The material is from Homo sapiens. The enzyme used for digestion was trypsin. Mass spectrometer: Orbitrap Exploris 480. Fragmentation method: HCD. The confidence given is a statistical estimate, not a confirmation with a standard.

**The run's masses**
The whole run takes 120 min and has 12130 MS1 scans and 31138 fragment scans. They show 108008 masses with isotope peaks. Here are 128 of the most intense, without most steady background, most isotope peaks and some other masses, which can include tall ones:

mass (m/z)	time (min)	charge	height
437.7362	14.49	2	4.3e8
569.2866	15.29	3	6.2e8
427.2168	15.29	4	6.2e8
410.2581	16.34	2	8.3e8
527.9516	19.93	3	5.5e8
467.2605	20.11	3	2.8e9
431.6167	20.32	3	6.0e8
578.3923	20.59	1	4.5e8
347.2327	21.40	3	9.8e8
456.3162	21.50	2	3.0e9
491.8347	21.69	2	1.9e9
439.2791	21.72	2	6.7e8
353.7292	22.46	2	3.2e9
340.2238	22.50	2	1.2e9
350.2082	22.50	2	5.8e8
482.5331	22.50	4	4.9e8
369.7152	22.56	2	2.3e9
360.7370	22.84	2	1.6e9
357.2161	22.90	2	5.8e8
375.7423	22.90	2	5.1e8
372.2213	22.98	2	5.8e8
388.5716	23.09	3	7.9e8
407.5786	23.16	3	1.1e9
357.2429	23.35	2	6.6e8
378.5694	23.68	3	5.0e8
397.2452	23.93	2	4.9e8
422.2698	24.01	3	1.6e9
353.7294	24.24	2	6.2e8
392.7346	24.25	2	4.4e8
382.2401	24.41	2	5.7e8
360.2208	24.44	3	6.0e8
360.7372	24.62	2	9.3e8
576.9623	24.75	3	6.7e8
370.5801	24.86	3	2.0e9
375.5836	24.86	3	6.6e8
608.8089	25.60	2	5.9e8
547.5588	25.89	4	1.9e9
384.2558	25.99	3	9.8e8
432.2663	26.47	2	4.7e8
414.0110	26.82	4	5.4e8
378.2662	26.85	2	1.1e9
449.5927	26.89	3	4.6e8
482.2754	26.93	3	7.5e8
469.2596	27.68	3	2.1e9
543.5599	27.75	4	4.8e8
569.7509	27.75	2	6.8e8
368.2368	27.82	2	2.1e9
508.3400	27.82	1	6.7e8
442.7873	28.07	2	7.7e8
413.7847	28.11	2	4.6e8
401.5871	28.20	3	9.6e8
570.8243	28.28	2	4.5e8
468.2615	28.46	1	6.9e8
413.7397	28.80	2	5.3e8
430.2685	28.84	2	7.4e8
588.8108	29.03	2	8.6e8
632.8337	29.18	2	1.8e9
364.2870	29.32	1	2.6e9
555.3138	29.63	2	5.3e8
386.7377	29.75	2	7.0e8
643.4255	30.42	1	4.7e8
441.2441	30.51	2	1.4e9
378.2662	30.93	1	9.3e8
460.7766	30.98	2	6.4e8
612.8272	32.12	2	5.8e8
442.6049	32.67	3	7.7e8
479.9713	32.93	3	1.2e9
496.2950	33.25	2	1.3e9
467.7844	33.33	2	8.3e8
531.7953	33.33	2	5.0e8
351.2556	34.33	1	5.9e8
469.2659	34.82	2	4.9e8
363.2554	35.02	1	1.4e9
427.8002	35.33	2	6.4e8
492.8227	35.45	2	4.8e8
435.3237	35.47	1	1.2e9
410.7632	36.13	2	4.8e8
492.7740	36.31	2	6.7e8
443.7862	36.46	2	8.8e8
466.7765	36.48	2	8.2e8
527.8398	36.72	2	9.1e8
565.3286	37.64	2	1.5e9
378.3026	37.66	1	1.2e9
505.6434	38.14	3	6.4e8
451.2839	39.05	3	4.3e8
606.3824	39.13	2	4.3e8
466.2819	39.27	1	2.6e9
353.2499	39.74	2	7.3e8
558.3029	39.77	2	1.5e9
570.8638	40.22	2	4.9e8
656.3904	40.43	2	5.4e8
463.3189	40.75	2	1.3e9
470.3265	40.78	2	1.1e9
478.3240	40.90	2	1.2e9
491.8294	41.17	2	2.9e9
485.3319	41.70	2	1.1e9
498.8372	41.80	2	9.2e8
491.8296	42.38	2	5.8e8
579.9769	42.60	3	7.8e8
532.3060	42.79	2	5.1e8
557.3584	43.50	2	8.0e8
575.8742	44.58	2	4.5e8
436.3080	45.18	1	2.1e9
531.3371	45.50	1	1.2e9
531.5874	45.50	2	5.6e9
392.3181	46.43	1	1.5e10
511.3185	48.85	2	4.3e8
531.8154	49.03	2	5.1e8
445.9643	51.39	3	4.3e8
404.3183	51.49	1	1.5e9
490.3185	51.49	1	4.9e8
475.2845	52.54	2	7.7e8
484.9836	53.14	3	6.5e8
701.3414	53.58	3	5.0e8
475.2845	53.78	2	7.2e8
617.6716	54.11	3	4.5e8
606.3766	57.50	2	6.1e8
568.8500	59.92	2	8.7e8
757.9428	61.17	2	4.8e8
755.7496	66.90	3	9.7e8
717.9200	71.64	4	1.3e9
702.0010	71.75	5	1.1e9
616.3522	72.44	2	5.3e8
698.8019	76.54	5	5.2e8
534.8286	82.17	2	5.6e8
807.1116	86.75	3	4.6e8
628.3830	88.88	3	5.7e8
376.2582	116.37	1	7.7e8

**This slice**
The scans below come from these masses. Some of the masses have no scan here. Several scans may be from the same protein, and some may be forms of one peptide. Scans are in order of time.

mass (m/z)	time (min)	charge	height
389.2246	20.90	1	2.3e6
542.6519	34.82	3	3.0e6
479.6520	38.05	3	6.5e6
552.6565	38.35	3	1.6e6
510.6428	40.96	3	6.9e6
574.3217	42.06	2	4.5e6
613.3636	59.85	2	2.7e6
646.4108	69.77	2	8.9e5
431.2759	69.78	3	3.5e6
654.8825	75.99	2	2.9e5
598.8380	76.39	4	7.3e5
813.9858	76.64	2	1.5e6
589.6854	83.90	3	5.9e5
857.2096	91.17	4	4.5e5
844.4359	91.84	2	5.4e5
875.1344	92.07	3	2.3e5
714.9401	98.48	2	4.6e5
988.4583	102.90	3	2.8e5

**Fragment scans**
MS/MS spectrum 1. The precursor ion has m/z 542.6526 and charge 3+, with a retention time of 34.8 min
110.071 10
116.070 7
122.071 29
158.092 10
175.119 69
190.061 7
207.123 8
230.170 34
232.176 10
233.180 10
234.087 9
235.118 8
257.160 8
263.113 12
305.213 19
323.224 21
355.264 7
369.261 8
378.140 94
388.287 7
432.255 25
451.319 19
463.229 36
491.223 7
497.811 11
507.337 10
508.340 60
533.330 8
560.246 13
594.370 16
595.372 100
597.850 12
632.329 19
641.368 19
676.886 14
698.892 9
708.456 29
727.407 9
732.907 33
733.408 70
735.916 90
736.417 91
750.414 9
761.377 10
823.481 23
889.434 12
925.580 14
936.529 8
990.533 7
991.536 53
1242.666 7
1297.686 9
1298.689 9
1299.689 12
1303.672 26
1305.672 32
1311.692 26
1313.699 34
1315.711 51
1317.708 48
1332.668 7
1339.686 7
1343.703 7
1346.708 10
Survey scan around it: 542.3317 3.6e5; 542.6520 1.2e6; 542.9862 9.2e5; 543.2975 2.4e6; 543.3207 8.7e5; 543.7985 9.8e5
Labelled peaks:
158.092 → y1-NH3
175.119 → y1
257.160 → y2-NH3
305.213 → cleaved tag
369.261 → b1²⁺
432.255 → y4
497.811 → b3²⁺
533.330 → b4²⁺
597.850 → b5²⁺
632.329 → y6
641.368 → b6²⁺
676.886 → b7²⁺
761.377 → y7
889.434 → y8
Peptide call: (+304.21)-K(+304.21)QEAESAVR
Assignment confidence: fairly confident, 90%
Source protein: DnaJ homolog subfamily C member 11 (DNAJC11, Q9NVH1)

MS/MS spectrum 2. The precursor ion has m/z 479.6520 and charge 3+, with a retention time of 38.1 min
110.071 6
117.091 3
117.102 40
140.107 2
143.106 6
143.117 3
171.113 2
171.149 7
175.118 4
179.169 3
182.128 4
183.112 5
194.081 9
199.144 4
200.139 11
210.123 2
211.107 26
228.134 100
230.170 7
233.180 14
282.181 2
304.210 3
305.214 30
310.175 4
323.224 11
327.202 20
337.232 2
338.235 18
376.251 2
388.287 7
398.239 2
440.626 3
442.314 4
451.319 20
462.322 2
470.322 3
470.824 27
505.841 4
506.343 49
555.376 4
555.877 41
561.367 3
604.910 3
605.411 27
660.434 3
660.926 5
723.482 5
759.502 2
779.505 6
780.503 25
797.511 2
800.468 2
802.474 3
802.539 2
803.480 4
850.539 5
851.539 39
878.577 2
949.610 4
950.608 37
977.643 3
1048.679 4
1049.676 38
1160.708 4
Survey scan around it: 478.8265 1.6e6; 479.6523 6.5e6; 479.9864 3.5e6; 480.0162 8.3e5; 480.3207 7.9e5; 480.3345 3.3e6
Labelled peaks:
143.117 → internal-VA-CO
171.113 → internal-VA
171.149 → internal-VV-CO
199.144 → internal-VV
200.139 → a2
210.123 → b2-H2O
211.107 → b2-NH3
228.134 → b2
305.214 → cleaved tag
310.175 → b3-NH3
327.202 → b3
398.239 → internal-QVVA
442.314 → y2²⁺
451.319 → y1
470.824 → y3²⁺
506.343 → y4²⁺
555.877 → y5²⁺
561.367 → internal-AGK(+304.21)
605.411 → y6²⁺
660.434 → internal-VAGK(+304.21)
660.926 → y7-NH3²⁺
Peptide call: VQVVAGK(+304.21)K(+304.21)
Assignment confidence: confident, 99%
Source protein: Kininogen-1 (KNG1, P01042)

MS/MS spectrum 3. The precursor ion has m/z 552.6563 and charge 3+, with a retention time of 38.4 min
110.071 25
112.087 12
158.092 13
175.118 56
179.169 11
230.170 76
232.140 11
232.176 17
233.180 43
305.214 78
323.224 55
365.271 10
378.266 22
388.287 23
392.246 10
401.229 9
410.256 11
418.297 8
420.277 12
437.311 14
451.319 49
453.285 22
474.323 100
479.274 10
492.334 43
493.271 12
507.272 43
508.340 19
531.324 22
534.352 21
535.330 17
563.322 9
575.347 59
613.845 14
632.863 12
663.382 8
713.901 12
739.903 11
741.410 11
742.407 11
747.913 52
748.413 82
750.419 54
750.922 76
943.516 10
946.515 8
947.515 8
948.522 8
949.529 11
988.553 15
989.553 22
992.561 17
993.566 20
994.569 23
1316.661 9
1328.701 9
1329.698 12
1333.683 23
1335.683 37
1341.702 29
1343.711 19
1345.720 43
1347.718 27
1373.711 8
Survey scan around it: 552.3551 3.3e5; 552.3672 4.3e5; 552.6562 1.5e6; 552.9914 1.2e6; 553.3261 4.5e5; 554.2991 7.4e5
Labelled peaks:
112.087 → Imm-R-NH3
158.092 → y1-NH3
175.118 → y1
232.140 → y2
305.214 → cleaved tag
392.246 → b1
479.274 → a2
507.272 → b2
531.324 → y5
563.322 → b5²⁺
575.347 → y8²⁺
613.845 → b6²⁺
632.863 → y9²⁺
663.382 → b7²⁺
Peptide call: (+304.21)-SN(+0.98)GK(+304.21)ETVVGR
Assignment confidence: confident, 99%
Source protein: Cation-dependent mannose-6-phosphate receptor (M6PR, P20645)

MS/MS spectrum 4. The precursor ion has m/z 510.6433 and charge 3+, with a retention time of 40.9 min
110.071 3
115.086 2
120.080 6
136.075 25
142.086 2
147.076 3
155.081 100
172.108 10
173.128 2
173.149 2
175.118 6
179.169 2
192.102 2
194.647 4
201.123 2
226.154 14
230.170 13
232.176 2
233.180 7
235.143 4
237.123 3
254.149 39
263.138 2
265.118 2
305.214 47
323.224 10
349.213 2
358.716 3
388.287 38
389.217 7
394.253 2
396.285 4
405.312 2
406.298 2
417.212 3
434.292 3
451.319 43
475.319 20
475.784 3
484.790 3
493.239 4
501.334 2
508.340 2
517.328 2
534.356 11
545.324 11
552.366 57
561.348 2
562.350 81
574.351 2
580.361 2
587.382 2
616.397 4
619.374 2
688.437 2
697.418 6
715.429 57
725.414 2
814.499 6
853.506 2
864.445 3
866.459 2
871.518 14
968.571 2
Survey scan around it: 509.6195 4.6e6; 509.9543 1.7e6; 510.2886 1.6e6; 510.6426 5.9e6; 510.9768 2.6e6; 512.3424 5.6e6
Labelled peaks: no assignments
Peptide call: unidentified

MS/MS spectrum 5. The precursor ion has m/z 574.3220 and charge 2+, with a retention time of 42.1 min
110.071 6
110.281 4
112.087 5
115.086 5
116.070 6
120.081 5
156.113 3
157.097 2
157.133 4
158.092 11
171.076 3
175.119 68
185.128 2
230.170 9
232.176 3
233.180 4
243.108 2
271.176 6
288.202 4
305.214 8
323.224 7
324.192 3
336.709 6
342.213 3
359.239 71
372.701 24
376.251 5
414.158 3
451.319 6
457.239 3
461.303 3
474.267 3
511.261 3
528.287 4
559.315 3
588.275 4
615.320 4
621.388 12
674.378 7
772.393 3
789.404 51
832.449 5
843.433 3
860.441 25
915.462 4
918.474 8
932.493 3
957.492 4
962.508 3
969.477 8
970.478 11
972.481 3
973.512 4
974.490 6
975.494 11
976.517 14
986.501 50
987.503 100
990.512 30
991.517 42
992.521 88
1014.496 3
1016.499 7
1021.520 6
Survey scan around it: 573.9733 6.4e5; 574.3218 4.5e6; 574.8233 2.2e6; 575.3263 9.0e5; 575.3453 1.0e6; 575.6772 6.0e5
Labelled peaks: no assignments
Peptide call: no confident match

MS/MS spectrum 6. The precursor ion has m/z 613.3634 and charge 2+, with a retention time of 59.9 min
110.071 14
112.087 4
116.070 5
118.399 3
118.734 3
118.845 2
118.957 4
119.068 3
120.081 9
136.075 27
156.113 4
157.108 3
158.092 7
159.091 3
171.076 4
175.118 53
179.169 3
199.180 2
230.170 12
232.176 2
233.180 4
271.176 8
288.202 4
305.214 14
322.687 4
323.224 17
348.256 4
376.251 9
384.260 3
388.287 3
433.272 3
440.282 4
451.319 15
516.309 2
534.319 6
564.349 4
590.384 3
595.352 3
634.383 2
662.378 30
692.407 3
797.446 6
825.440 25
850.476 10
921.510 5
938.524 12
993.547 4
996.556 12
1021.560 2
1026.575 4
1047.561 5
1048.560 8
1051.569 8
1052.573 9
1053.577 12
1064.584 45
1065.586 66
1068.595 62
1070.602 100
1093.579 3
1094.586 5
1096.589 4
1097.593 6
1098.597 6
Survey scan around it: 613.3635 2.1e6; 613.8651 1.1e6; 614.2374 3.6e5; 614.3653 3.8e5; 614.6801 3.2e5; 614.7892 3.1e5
Labelled peaks:
112.087 → Imm-R-NH3
136.075 → Imm-Y
157.108 → y1-H2O
158.092 → y1-NH3
175.118 → y1
271.176 → y2-NH3
288.202 → y2
305.214 → cleaved tag
348.256 → a1
376.251 → b1
384.260 → y3-NH3
433.272 → b2
516.309 → b3-H2O
534.319 → b3
564.349 → y4
634.383 → a4
662.378 → b4
692.407 → y5
797.446 → a5
825.440 → b5
850.476 → y7
938.524 → b6
Peptide call: (+304.21)-AGTQYLLR
Assignment confidence: confident, 99%
Source protein: Serpin B9 (SERPINB9, P50453)

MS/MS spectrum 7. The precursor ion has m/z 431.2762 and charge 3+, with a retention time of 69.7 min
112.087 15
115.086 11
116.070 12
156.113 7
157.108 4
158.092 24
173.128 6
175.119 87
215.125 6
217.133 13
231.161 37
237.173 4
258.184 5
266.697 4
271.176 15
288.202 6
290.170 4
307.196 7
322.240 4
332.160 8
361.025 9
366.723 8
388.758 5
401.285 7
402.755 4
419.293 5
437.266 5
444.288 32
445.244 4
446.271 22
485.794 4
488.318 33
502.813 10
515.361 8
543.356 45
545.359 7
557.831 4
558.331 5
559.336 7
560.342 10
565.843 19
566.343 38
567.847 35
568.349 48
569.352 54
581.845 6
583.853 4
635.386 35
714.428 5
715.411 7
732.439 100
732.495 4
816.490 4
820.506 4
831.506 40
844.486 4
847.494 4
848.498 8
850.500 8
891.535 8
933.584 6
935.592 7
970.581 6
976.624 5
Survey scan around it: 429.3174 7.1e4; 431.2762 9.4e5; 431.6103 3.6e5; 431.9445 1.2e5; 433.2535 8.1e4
Labelled peaks:
112.087 → Imm-R-NH3
157.108 → y1-H2O
158.092 → y1-NH3
175.119 → y1
231.161 → b1²⁺
271.176 → y2-NH3
288.202 → y2
332.160 → internal-PFS
366.723 → y6²⁺
401.285 → y3
402.755 → b4²⁺
437.266 → b5-H2O²⁺
445.244 → internal-PFSL
446.271 → b5²⁺
488.318 → y4
502.813 → b6²⁺
543.356 → b2-NH3
558.331 → internal-PFSLL
635.386 → y5
714.428 → y6-H2O
715.411 → y6-NH3
732.439 → y6
831.506 → y7
891.535 → b5
Peptide call: (+304.21)-RVPFSLLR
Assignment confidence: confident, 99%
Source protein: Heat shock protein beta-1 (HSPB1, P04792)

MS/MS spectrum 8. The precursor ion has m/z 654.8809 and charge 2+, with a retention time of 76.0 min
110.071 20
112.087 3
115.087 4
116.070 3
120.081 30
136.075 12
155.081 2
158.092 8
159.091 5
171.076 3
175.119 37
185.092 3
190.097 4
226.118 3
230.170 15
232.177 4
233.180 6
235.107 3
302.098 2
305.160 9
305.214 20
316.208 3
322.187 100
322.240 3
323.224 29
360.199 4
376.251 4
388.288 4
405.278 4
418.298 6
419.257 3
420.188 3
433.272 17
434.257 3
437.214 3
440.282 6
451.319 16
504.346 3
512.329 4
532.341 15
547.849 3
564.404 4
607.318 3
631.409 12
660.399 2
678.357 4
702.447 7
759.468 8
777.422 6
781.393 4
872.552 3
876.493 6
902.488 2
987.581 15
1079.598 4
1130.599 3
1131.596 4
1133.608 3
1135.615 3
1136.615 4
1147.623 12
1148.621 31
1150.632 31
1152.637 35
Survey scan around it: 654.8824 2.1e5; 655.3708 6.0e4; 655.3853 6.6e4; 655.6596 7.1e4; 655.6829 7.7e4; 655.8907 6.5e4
Labelled peaks:
112.087 → Imm-R-NH3
120.081 → Imm-F
158.092 → y1-NH3
175.119 → y1
305.160 → y2-NH3
305.214 → cleaved tag
322.187 → y2
405.278 → a1
420.188 → y3-NH3
433.272 → b1
437.214 → y3
504.346 → a2
532.341 → b2
607.318 → y5
631.409 → b3
678.357 → y6
702.447 → b4
759.468 → b5
777.422 → y7
872.552 → b6
876.493 → y8
987.581 → b7
Peptide call: (+304.21)-QVVAGLN(+0.98)FR
Assignment confidence: confident, 99%
Source protein: Kininogen-1 (KNG1, P01042)

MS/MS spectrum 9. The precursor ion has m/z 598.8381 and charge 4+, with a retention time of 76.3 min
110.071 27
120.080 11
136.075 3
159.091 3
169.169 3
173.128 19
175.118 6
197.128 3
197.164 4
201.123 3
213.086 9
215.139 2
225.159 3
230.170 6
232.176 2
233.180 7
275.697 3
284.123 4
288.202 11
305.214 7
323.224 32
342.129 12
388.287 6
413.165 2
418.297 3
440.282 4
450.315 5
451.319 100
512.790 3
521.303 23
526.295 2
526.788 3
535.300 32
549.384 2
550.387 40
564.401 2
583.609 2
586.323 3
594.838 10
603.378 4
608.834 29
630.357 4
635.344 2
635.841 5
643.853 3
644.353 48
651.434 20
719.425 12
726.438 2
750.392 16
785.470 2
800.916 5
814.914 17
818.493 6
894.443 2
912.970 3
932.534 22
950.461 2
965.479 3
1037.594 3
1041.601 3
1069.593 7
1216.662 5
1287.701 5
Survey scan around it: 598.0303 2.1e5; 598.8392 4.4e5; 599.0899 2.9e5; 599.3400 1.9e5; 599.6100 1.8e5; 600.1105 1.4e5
Labelled peaks:
110.071 → Imm-H
120.080 → Imm-F
173.128 → internal-SL-CO
197.128 → internal-LT-H2O
201.123 → internal-SL
213.086 → internal-PD
215.139 → internal-LT
275.697 → y2²⁺
284.123 → internal-APD
305.214 → cleaved tag
342.129 → internal-PDE
413.165 → internal-APDE
451.319 → y1
526.295 → b7-H2O²⁺
526.788 → b7-NH3²⁺
535.300 → b7²⁺
550.387 → y2
608.834 → b8²⁺
635.344 → b9-H2O²⁺
635.841 → b9-NH3²⁺
644.353 → b9²⁺
651.434 → y3
719.425 → b4
750.392 → b11²⁺
814.914 → b12²⁺
818.493 → b5
912.970 → b14-H2O²⁺
932.534 → b6
1041.601 → a7
1069.593 → b7
1216.662 → b8
1287.701 → b9
Peptide call: (+304.21)-VSLDVNHFAPDELTVK(+304.21)
Assignment confidence: confident, 99%
Source protein: Heat shock protein beta-1 (HSPB1, P04792)

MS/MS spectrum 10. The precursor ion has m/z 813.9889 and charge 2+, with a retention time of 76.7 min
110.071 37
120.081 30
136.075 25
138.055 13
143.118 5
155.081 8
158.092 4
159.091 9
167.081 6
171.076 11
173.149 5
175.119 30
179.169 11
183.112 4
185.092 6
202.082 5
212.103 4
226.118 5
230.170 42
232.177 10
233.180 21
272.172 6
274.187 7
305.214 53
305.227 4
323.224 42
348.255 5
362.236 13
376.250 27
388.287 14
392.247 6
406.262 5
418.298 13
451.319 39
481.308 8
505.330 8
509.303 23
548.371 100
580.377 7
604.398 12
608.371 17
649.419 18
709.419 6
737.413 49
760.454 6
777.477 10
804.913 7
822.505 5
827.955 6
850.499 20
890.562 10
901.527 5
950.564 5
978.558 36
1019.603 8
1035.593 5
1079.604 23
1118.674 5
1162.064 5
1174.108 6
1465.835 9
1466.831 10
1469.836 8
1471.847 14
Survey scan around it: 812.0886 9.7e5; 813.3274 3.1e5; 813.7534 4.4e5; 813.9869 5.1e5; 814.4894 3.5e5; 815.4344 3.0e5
Labelled peaks:
120.081 → Imm-F
305.214 → cleaved tag
362.236 → b1
451.319 → y1
481.308 → a2
509.303 → b2
548.371 → y2
580.377 → a3
608.371 → b3
649.419 → y3
709.419 → a4
737.413 → b4
760.454 → y4-NH3
777.477 → y4
822.505 → a5
850.499 → b5
890.562 → y5
950.564 → a6
978.558 → b6
1019.603 → y6
1079.604 → b7
1118.674 → y7
Peptide call: (+304.21)-GFVEIQTPK(+304.21)
Assignment confidence: confident, 99%
Source protein: Aspartate--tRNA ligase, cytoplasmic (DARS1, P14868)

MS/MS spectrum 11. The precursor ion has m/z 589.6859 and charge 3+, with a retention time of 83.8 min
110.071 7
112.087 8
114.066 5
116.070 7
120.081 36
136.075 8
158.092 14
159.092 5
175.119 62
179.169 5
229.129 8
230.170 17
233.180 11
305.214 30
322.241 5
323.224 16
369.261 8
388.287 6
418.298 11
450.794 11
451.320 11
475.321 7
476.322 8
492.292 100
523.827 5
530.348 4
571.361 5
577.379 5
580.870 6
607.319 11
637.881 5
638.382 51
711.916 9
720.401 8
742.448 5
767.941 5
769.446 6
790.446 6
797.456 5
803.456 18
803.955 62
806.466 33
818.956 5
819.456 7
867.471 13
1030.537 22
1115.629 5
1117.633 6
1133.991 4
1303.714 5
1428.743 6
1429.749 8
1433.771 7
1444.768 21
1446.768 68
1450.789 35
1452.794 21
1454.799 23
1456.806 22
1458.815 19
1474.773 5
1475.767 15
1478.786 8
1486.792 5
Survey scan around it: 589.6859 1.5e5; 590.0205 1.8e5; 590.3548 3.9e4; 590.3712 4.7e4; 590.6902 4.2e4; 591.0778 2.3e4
Labelled peaks:
112.087 → Imm-R-NH3
120.081 → Imm-F
136.075 → Imm-Y
158.092 → y1-NH3
175.119 → y1
229.129 → y2-NH3
305.214 → cleaved tag
369.261 → b1²⁺
450.794 → b2²⁺
492.292 → y4
580.870 → b4²⁺
607.319 → y5
638.382 → b5²⁺
711.916 → b6²⁺
720.401 → y6
867.471 → y7
1030.537 → y8
Peptide call: (+304.21)-K(+304.21)YFIDFVAR
Assignment confidence: confident, 99%
Source protein: Kininogen-1 (KNG1, P01042)

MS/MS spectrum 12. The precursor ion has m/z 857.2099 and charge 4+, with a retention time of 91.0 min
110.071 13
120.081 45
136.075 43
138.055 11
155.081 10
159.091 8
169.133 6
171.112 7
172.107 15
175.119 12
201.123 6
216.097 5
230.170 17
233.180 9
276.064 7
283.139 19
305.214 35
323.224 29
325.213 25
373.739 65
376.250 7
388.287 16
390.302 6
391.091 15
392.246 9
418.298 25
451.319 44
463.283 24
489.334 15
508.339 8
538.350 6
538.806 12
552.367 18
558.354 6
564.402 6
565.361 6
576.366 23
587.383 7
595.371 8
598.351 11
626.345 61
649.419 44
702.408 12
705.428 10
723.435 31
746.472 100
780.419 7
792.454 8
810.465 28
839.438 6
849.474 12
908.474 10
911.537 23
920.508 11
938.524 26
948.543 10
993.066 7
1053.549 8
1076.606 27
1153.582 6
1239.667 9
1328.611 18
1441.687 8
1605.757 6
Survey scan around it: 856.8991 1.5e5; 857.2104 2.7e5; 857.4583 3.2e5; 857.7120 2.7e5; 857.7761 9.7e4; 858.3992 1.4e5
Labelled peaks:
120.081 → Imm-F
136.075 → Imm-Y
155.081 → internal-PG
216.097 → internal-SQ
276.064 → internal-N(+0.98)C(+57.02)
305.214 → cleaved tag
325.213 → y3²⁺
373.739 → y4²⁺
390.302 → a1
391.091 → internal-N(+0.98)C(+57.02)D
418.298 → b1
451.319 → y1
489.334 → b2
552.367 → y2
558.354 → b3-H2O
576.366 → b3
587.383 → internal-PGK(+304.21)
649.419 → y3
702.408 → internal-PGK(+304.21)D
705.428 → b4-H2O
723.435 → b4
746.472 → y4
792.454 → b5-H2O
810.465 → b5
849.474 → internal-PGK(+304.21)DF
911.537 → y11²⁺
920.508 → b6-H2O
938.524 → b6
948.543 → internal-PGK(+304.21)DFV
993.066 → y12²⁺
1053.549 → b7
1153.582 → b15²⁺
1328.611 → b9
1441.687 → b10
Peptide call: (+304.21)-IASFSQN(+0.98)C(+57.02)DIYPGK(+304.21)DFVQPPTK(+304.21)
Assignment confidence: confident, 98%
Source protein: Kininogen-1 (KNG1, P01042)

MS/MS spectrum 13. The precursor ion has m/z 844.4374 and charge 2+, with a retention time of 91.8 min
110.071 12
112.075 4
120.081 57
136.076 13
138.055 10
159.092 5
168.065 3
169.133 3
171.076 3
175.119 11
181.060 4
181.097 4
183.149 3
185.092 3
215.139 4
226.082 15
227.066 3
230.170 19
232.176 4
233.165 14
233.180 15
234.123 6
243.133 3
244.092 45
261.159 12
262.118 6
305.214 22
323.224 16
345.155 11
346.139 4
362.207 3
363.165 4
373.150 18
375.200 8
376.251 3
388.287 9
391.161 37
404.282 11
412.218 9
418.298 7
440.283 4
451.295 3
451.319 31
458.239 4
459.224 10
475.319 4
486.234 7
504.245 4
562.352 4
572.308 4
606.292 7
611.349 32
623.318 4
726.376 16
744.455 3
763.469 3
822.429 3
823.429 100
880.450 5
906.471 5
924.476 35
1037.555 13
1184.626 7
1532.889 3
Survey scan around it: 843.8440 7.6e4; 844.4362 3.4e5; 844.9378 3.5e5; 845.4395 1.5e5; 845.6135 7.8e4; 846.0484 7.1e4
Labelled peaks:
120.081 → Imm-F
215.139 → internal-LT
226.082 → b2-H2O
227.066 → b2-NH3
233.165 → internal-FL-CO
234.123 → internal-NF-CO
244.092 → b2
261.159 → internal-FL
262.118 → internal-NF
305.214 → cleaved tag
362.207 → internal-FLT
363.165 → a3
373.150 → b3-H2O
375.200 → internal-NFL
391.161 → b3
451.319 → y1
486.234 → b4-H2O
504.245 → b4
611.349 → y2
726.376 → y3
823.429 → y4
906.471 → y5-H2O
924.476 → y5
1037.555 → y6
1184.626 → y7
Peptide call: ENFLFLTPDC(+57.02)K(+304.21)
Assignment confidence: confident, 99%
Source protein: Kininogen-1 (KNG1, P01042)

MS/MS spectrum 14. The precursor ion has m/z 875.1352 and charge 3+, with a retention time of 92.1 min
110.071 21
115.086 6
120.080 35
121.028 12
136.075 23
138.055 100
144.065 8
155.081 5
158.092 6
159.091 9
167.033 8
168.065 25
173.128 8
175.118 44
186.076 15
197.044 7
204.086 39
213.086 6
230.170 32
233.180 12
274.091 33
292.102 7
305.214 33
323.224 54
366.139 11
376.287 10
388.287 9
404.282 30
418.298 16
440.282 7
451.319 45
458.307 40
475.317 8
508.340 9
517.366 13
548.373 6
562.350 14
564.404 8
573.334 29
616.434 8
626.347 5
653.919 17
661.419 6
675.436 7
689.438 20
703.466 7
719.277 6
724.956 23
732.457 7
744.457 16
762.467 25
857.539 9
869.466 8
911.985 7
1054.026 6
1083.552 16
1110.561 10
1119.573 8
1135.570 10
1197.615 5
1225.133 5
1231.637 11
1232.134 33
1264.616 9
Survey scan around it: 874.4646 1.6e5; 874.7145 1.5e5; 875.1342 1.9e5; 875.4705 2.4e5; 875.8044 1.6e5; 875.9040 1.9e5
Labelled peaks:
136.075 → Imm-Y
158.092 → y1-NH3
175.118 → y1
305.214 → cleaved tag
376.287 → a1
404.282 → b1
458.307 → y4
517.366 → b2
573.334 → y5
616.434 → b3
703.466 → b4
869.466 → prec-NH3³⁺
911.985 → b15²⁺
1054.026 → y20²⁺
1083.552 → b18²⁺
1110.561 → y21²⁺
1135.570 → y10
1264.616 → y11
Peptide call: (+304.21)-VLVSLSAGGRDEGNYLDDALVR
Assignment confidence: fairly confident, 90%
Source protein: Annexin A4 (ANXA4, P09525)

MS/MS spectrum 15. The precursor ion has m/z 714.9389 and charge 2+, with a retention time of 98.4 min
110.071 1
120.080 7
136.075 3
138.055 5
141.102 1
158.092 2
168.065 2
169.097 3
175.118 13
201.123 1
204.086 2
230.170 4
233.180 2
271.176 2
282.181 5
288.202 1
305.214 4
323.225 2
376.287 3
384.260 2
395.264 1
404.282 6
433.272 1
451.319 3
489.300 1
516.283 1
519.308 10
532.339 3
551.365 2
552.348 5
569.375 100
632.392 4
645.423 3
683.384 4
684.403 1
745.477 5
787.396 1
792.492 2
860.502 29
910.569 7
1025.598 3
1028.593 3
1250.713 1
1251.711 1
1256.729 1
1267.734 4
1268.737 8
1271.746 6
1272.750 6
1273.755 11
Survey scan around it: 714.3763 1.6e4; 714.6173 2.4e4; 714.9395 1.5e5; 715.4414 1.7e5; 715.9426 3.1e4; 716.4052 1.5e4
Labelled peaks:
141.102 → internal-PA-CO
158.092 → y1-NH3
169.097 → internal-PA
175.118 → y1
271.176 → y2-NH3
282.181 → internal-PAL
288.202 → y2
305.214 → cleaved tag
376.287 → a1
384.260 → y3-NH3
395.264 → internal-PALL
404.282 → b1
519.308 → b2
552.348 → y5-NH3
569.375 → y5
632.392 → b3
684.403 → y6
745.477 → b4
860.502 → b5
910.569 → y8
1025.598 → y9
1028.593 → b7
Peptide call: (+304.21)-VDILDPALLR
Assignment confidence: confident, 99%
Source protein: 26S proteasome regulatory subunit 6A (PSMC3, P17980)

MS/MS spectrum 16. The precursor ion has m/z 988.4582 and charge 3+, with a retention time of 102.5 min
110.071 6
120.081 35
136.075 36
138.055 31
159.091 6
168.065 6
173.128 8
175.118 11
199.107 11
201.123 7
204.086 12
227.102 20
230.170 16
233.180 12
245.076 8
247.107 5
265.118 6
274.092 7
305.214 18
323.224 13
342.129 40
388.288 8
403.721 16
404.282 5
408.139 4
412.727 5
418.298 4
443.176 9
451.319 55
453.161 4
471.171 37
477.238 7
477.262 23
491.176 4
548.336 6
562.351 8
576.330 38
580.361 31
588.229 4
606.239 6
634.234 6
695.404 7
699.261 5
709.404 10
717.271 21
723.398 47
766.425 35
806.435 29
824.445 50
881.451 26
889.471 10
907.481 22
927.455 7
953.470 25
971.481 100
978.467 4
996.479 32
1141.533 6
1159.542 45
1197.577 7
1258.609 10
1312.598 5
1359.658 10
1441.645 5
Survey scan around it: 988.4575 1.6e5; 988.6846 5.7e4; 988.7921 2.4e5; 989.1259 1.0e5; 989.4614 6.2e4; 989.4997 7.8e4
Labelled peaks:
120.081 → Imm-F
136.075 → Imm-Y
173.128 → internal-TV-CO
199.107 → internal-PE-CO
201.123 → internal-TV
227.102 → internal-PE
245.076 → internal-ED
247.107 → internal-YT-H2O
265.118 → internal-YT
305.214 → cleaved tag
342.129 → internal-PED
408.139 → internal-DEY
451.319 → y1
471.171 → internal-PEDE
477.262 → b2
548.336 → a3
562.351 → y2-H2O
576.330 → b3
580.361 → y2
634.234 → internal-PEDEY
695.404 → a4
709.404 → y3
723.398 → b4
766.425 → y4
806.435 → b5-H2O
824.445 → b5
881.451 → y5
907.481 → b6-CH4SO
953.470 → b6-H2O
971.481 → b6
978.467 → y6-H2O
996.479 → y6
1141.533 → y7-H2O
1159.542 → y7
1197.577 → b8
1258.609 → y8
1312.598 → b9
1359.658 → y9
1441.645 → b10
Peptide call: (+304.21)-GDVFTM(+15.99)PEDEYTVYDDGEEK(+304.21)
Assignment confidence: confident, 99%
Source protein: Vitronectin (VTN, P04004)

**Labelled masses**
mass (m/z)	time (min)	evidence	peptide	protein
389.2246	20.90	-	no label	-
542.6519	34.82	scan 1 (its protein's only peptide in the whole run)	(+304.21)-K(+304.21)QEAESAVR	DNAJC11 (rests on one peptide)
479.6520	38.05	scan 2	VQVVAGK(+304.21)K(+304.21)	KNG1
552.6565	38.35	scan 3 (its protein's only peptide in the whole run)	(+304.21)-SN(+0.98)GK(+304.21)ETVVGR	M6PR (rests on one peptide)
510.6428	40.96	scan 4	no label	-
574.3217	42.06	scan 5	no label	-
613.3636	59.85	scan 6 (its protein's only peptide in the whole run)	(+304.21)-AGTQYLLR	SERPINB9 (rests on one peptide)
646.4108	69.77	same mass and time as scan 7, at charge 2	(+304.21)-RVPFSLLR	HSPB1
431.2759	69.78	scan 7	(+304.21)-RVPFSLLR	HSPB1
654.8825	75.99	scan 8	(+304.21)-QVVAGLN(+0.98)FR	KNG1
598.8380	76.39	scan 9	(+304.21)-VSLDVNHFAPDELTVK(+304.21)	HSPB1
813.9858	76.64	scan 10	(+304.21)-GFVEIQTPK(+304.21)	DARS1
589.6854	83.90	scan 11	(+304.21)-K(+304.21)YFIDFVAR	KNG1
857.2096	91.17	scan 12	(+304.21)-IASFSQN(+0.98)C(+57.02)DIYPGK(+304.21)DFVQPPTK(+304.21)	KNG1
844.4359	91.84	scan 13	ENFLFLTPDC(+57.02)K(+304.21)	KNG1
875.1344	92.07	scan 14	(+304.21)-VLVSLSAGGRDEGNYLDDALVR	ANXA4
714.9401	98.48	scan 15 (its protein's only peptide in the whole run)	(+304.21)-VDILDPALLR	PSMC3 (rests on one peptide)
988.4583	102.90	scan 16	(+304.21)-GDVFTM(+15.99)PEDEYTVYDDGEEK(+304.21)	VTN

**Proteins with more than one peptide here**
- Scans 2, 8, 11, 12 and 13: 5 peptides of Kininogen-1 (KNG1, P01042). These scans cover residues 188-196, 209-219, 241-262 and 309-324 of its 644 residues.
- Scans 7 and 9: 2 peptides of Heat shock protein beta-1 (HSPB1, P04792). These scans cover residues 5-12 and 97-112 of its 205 residues.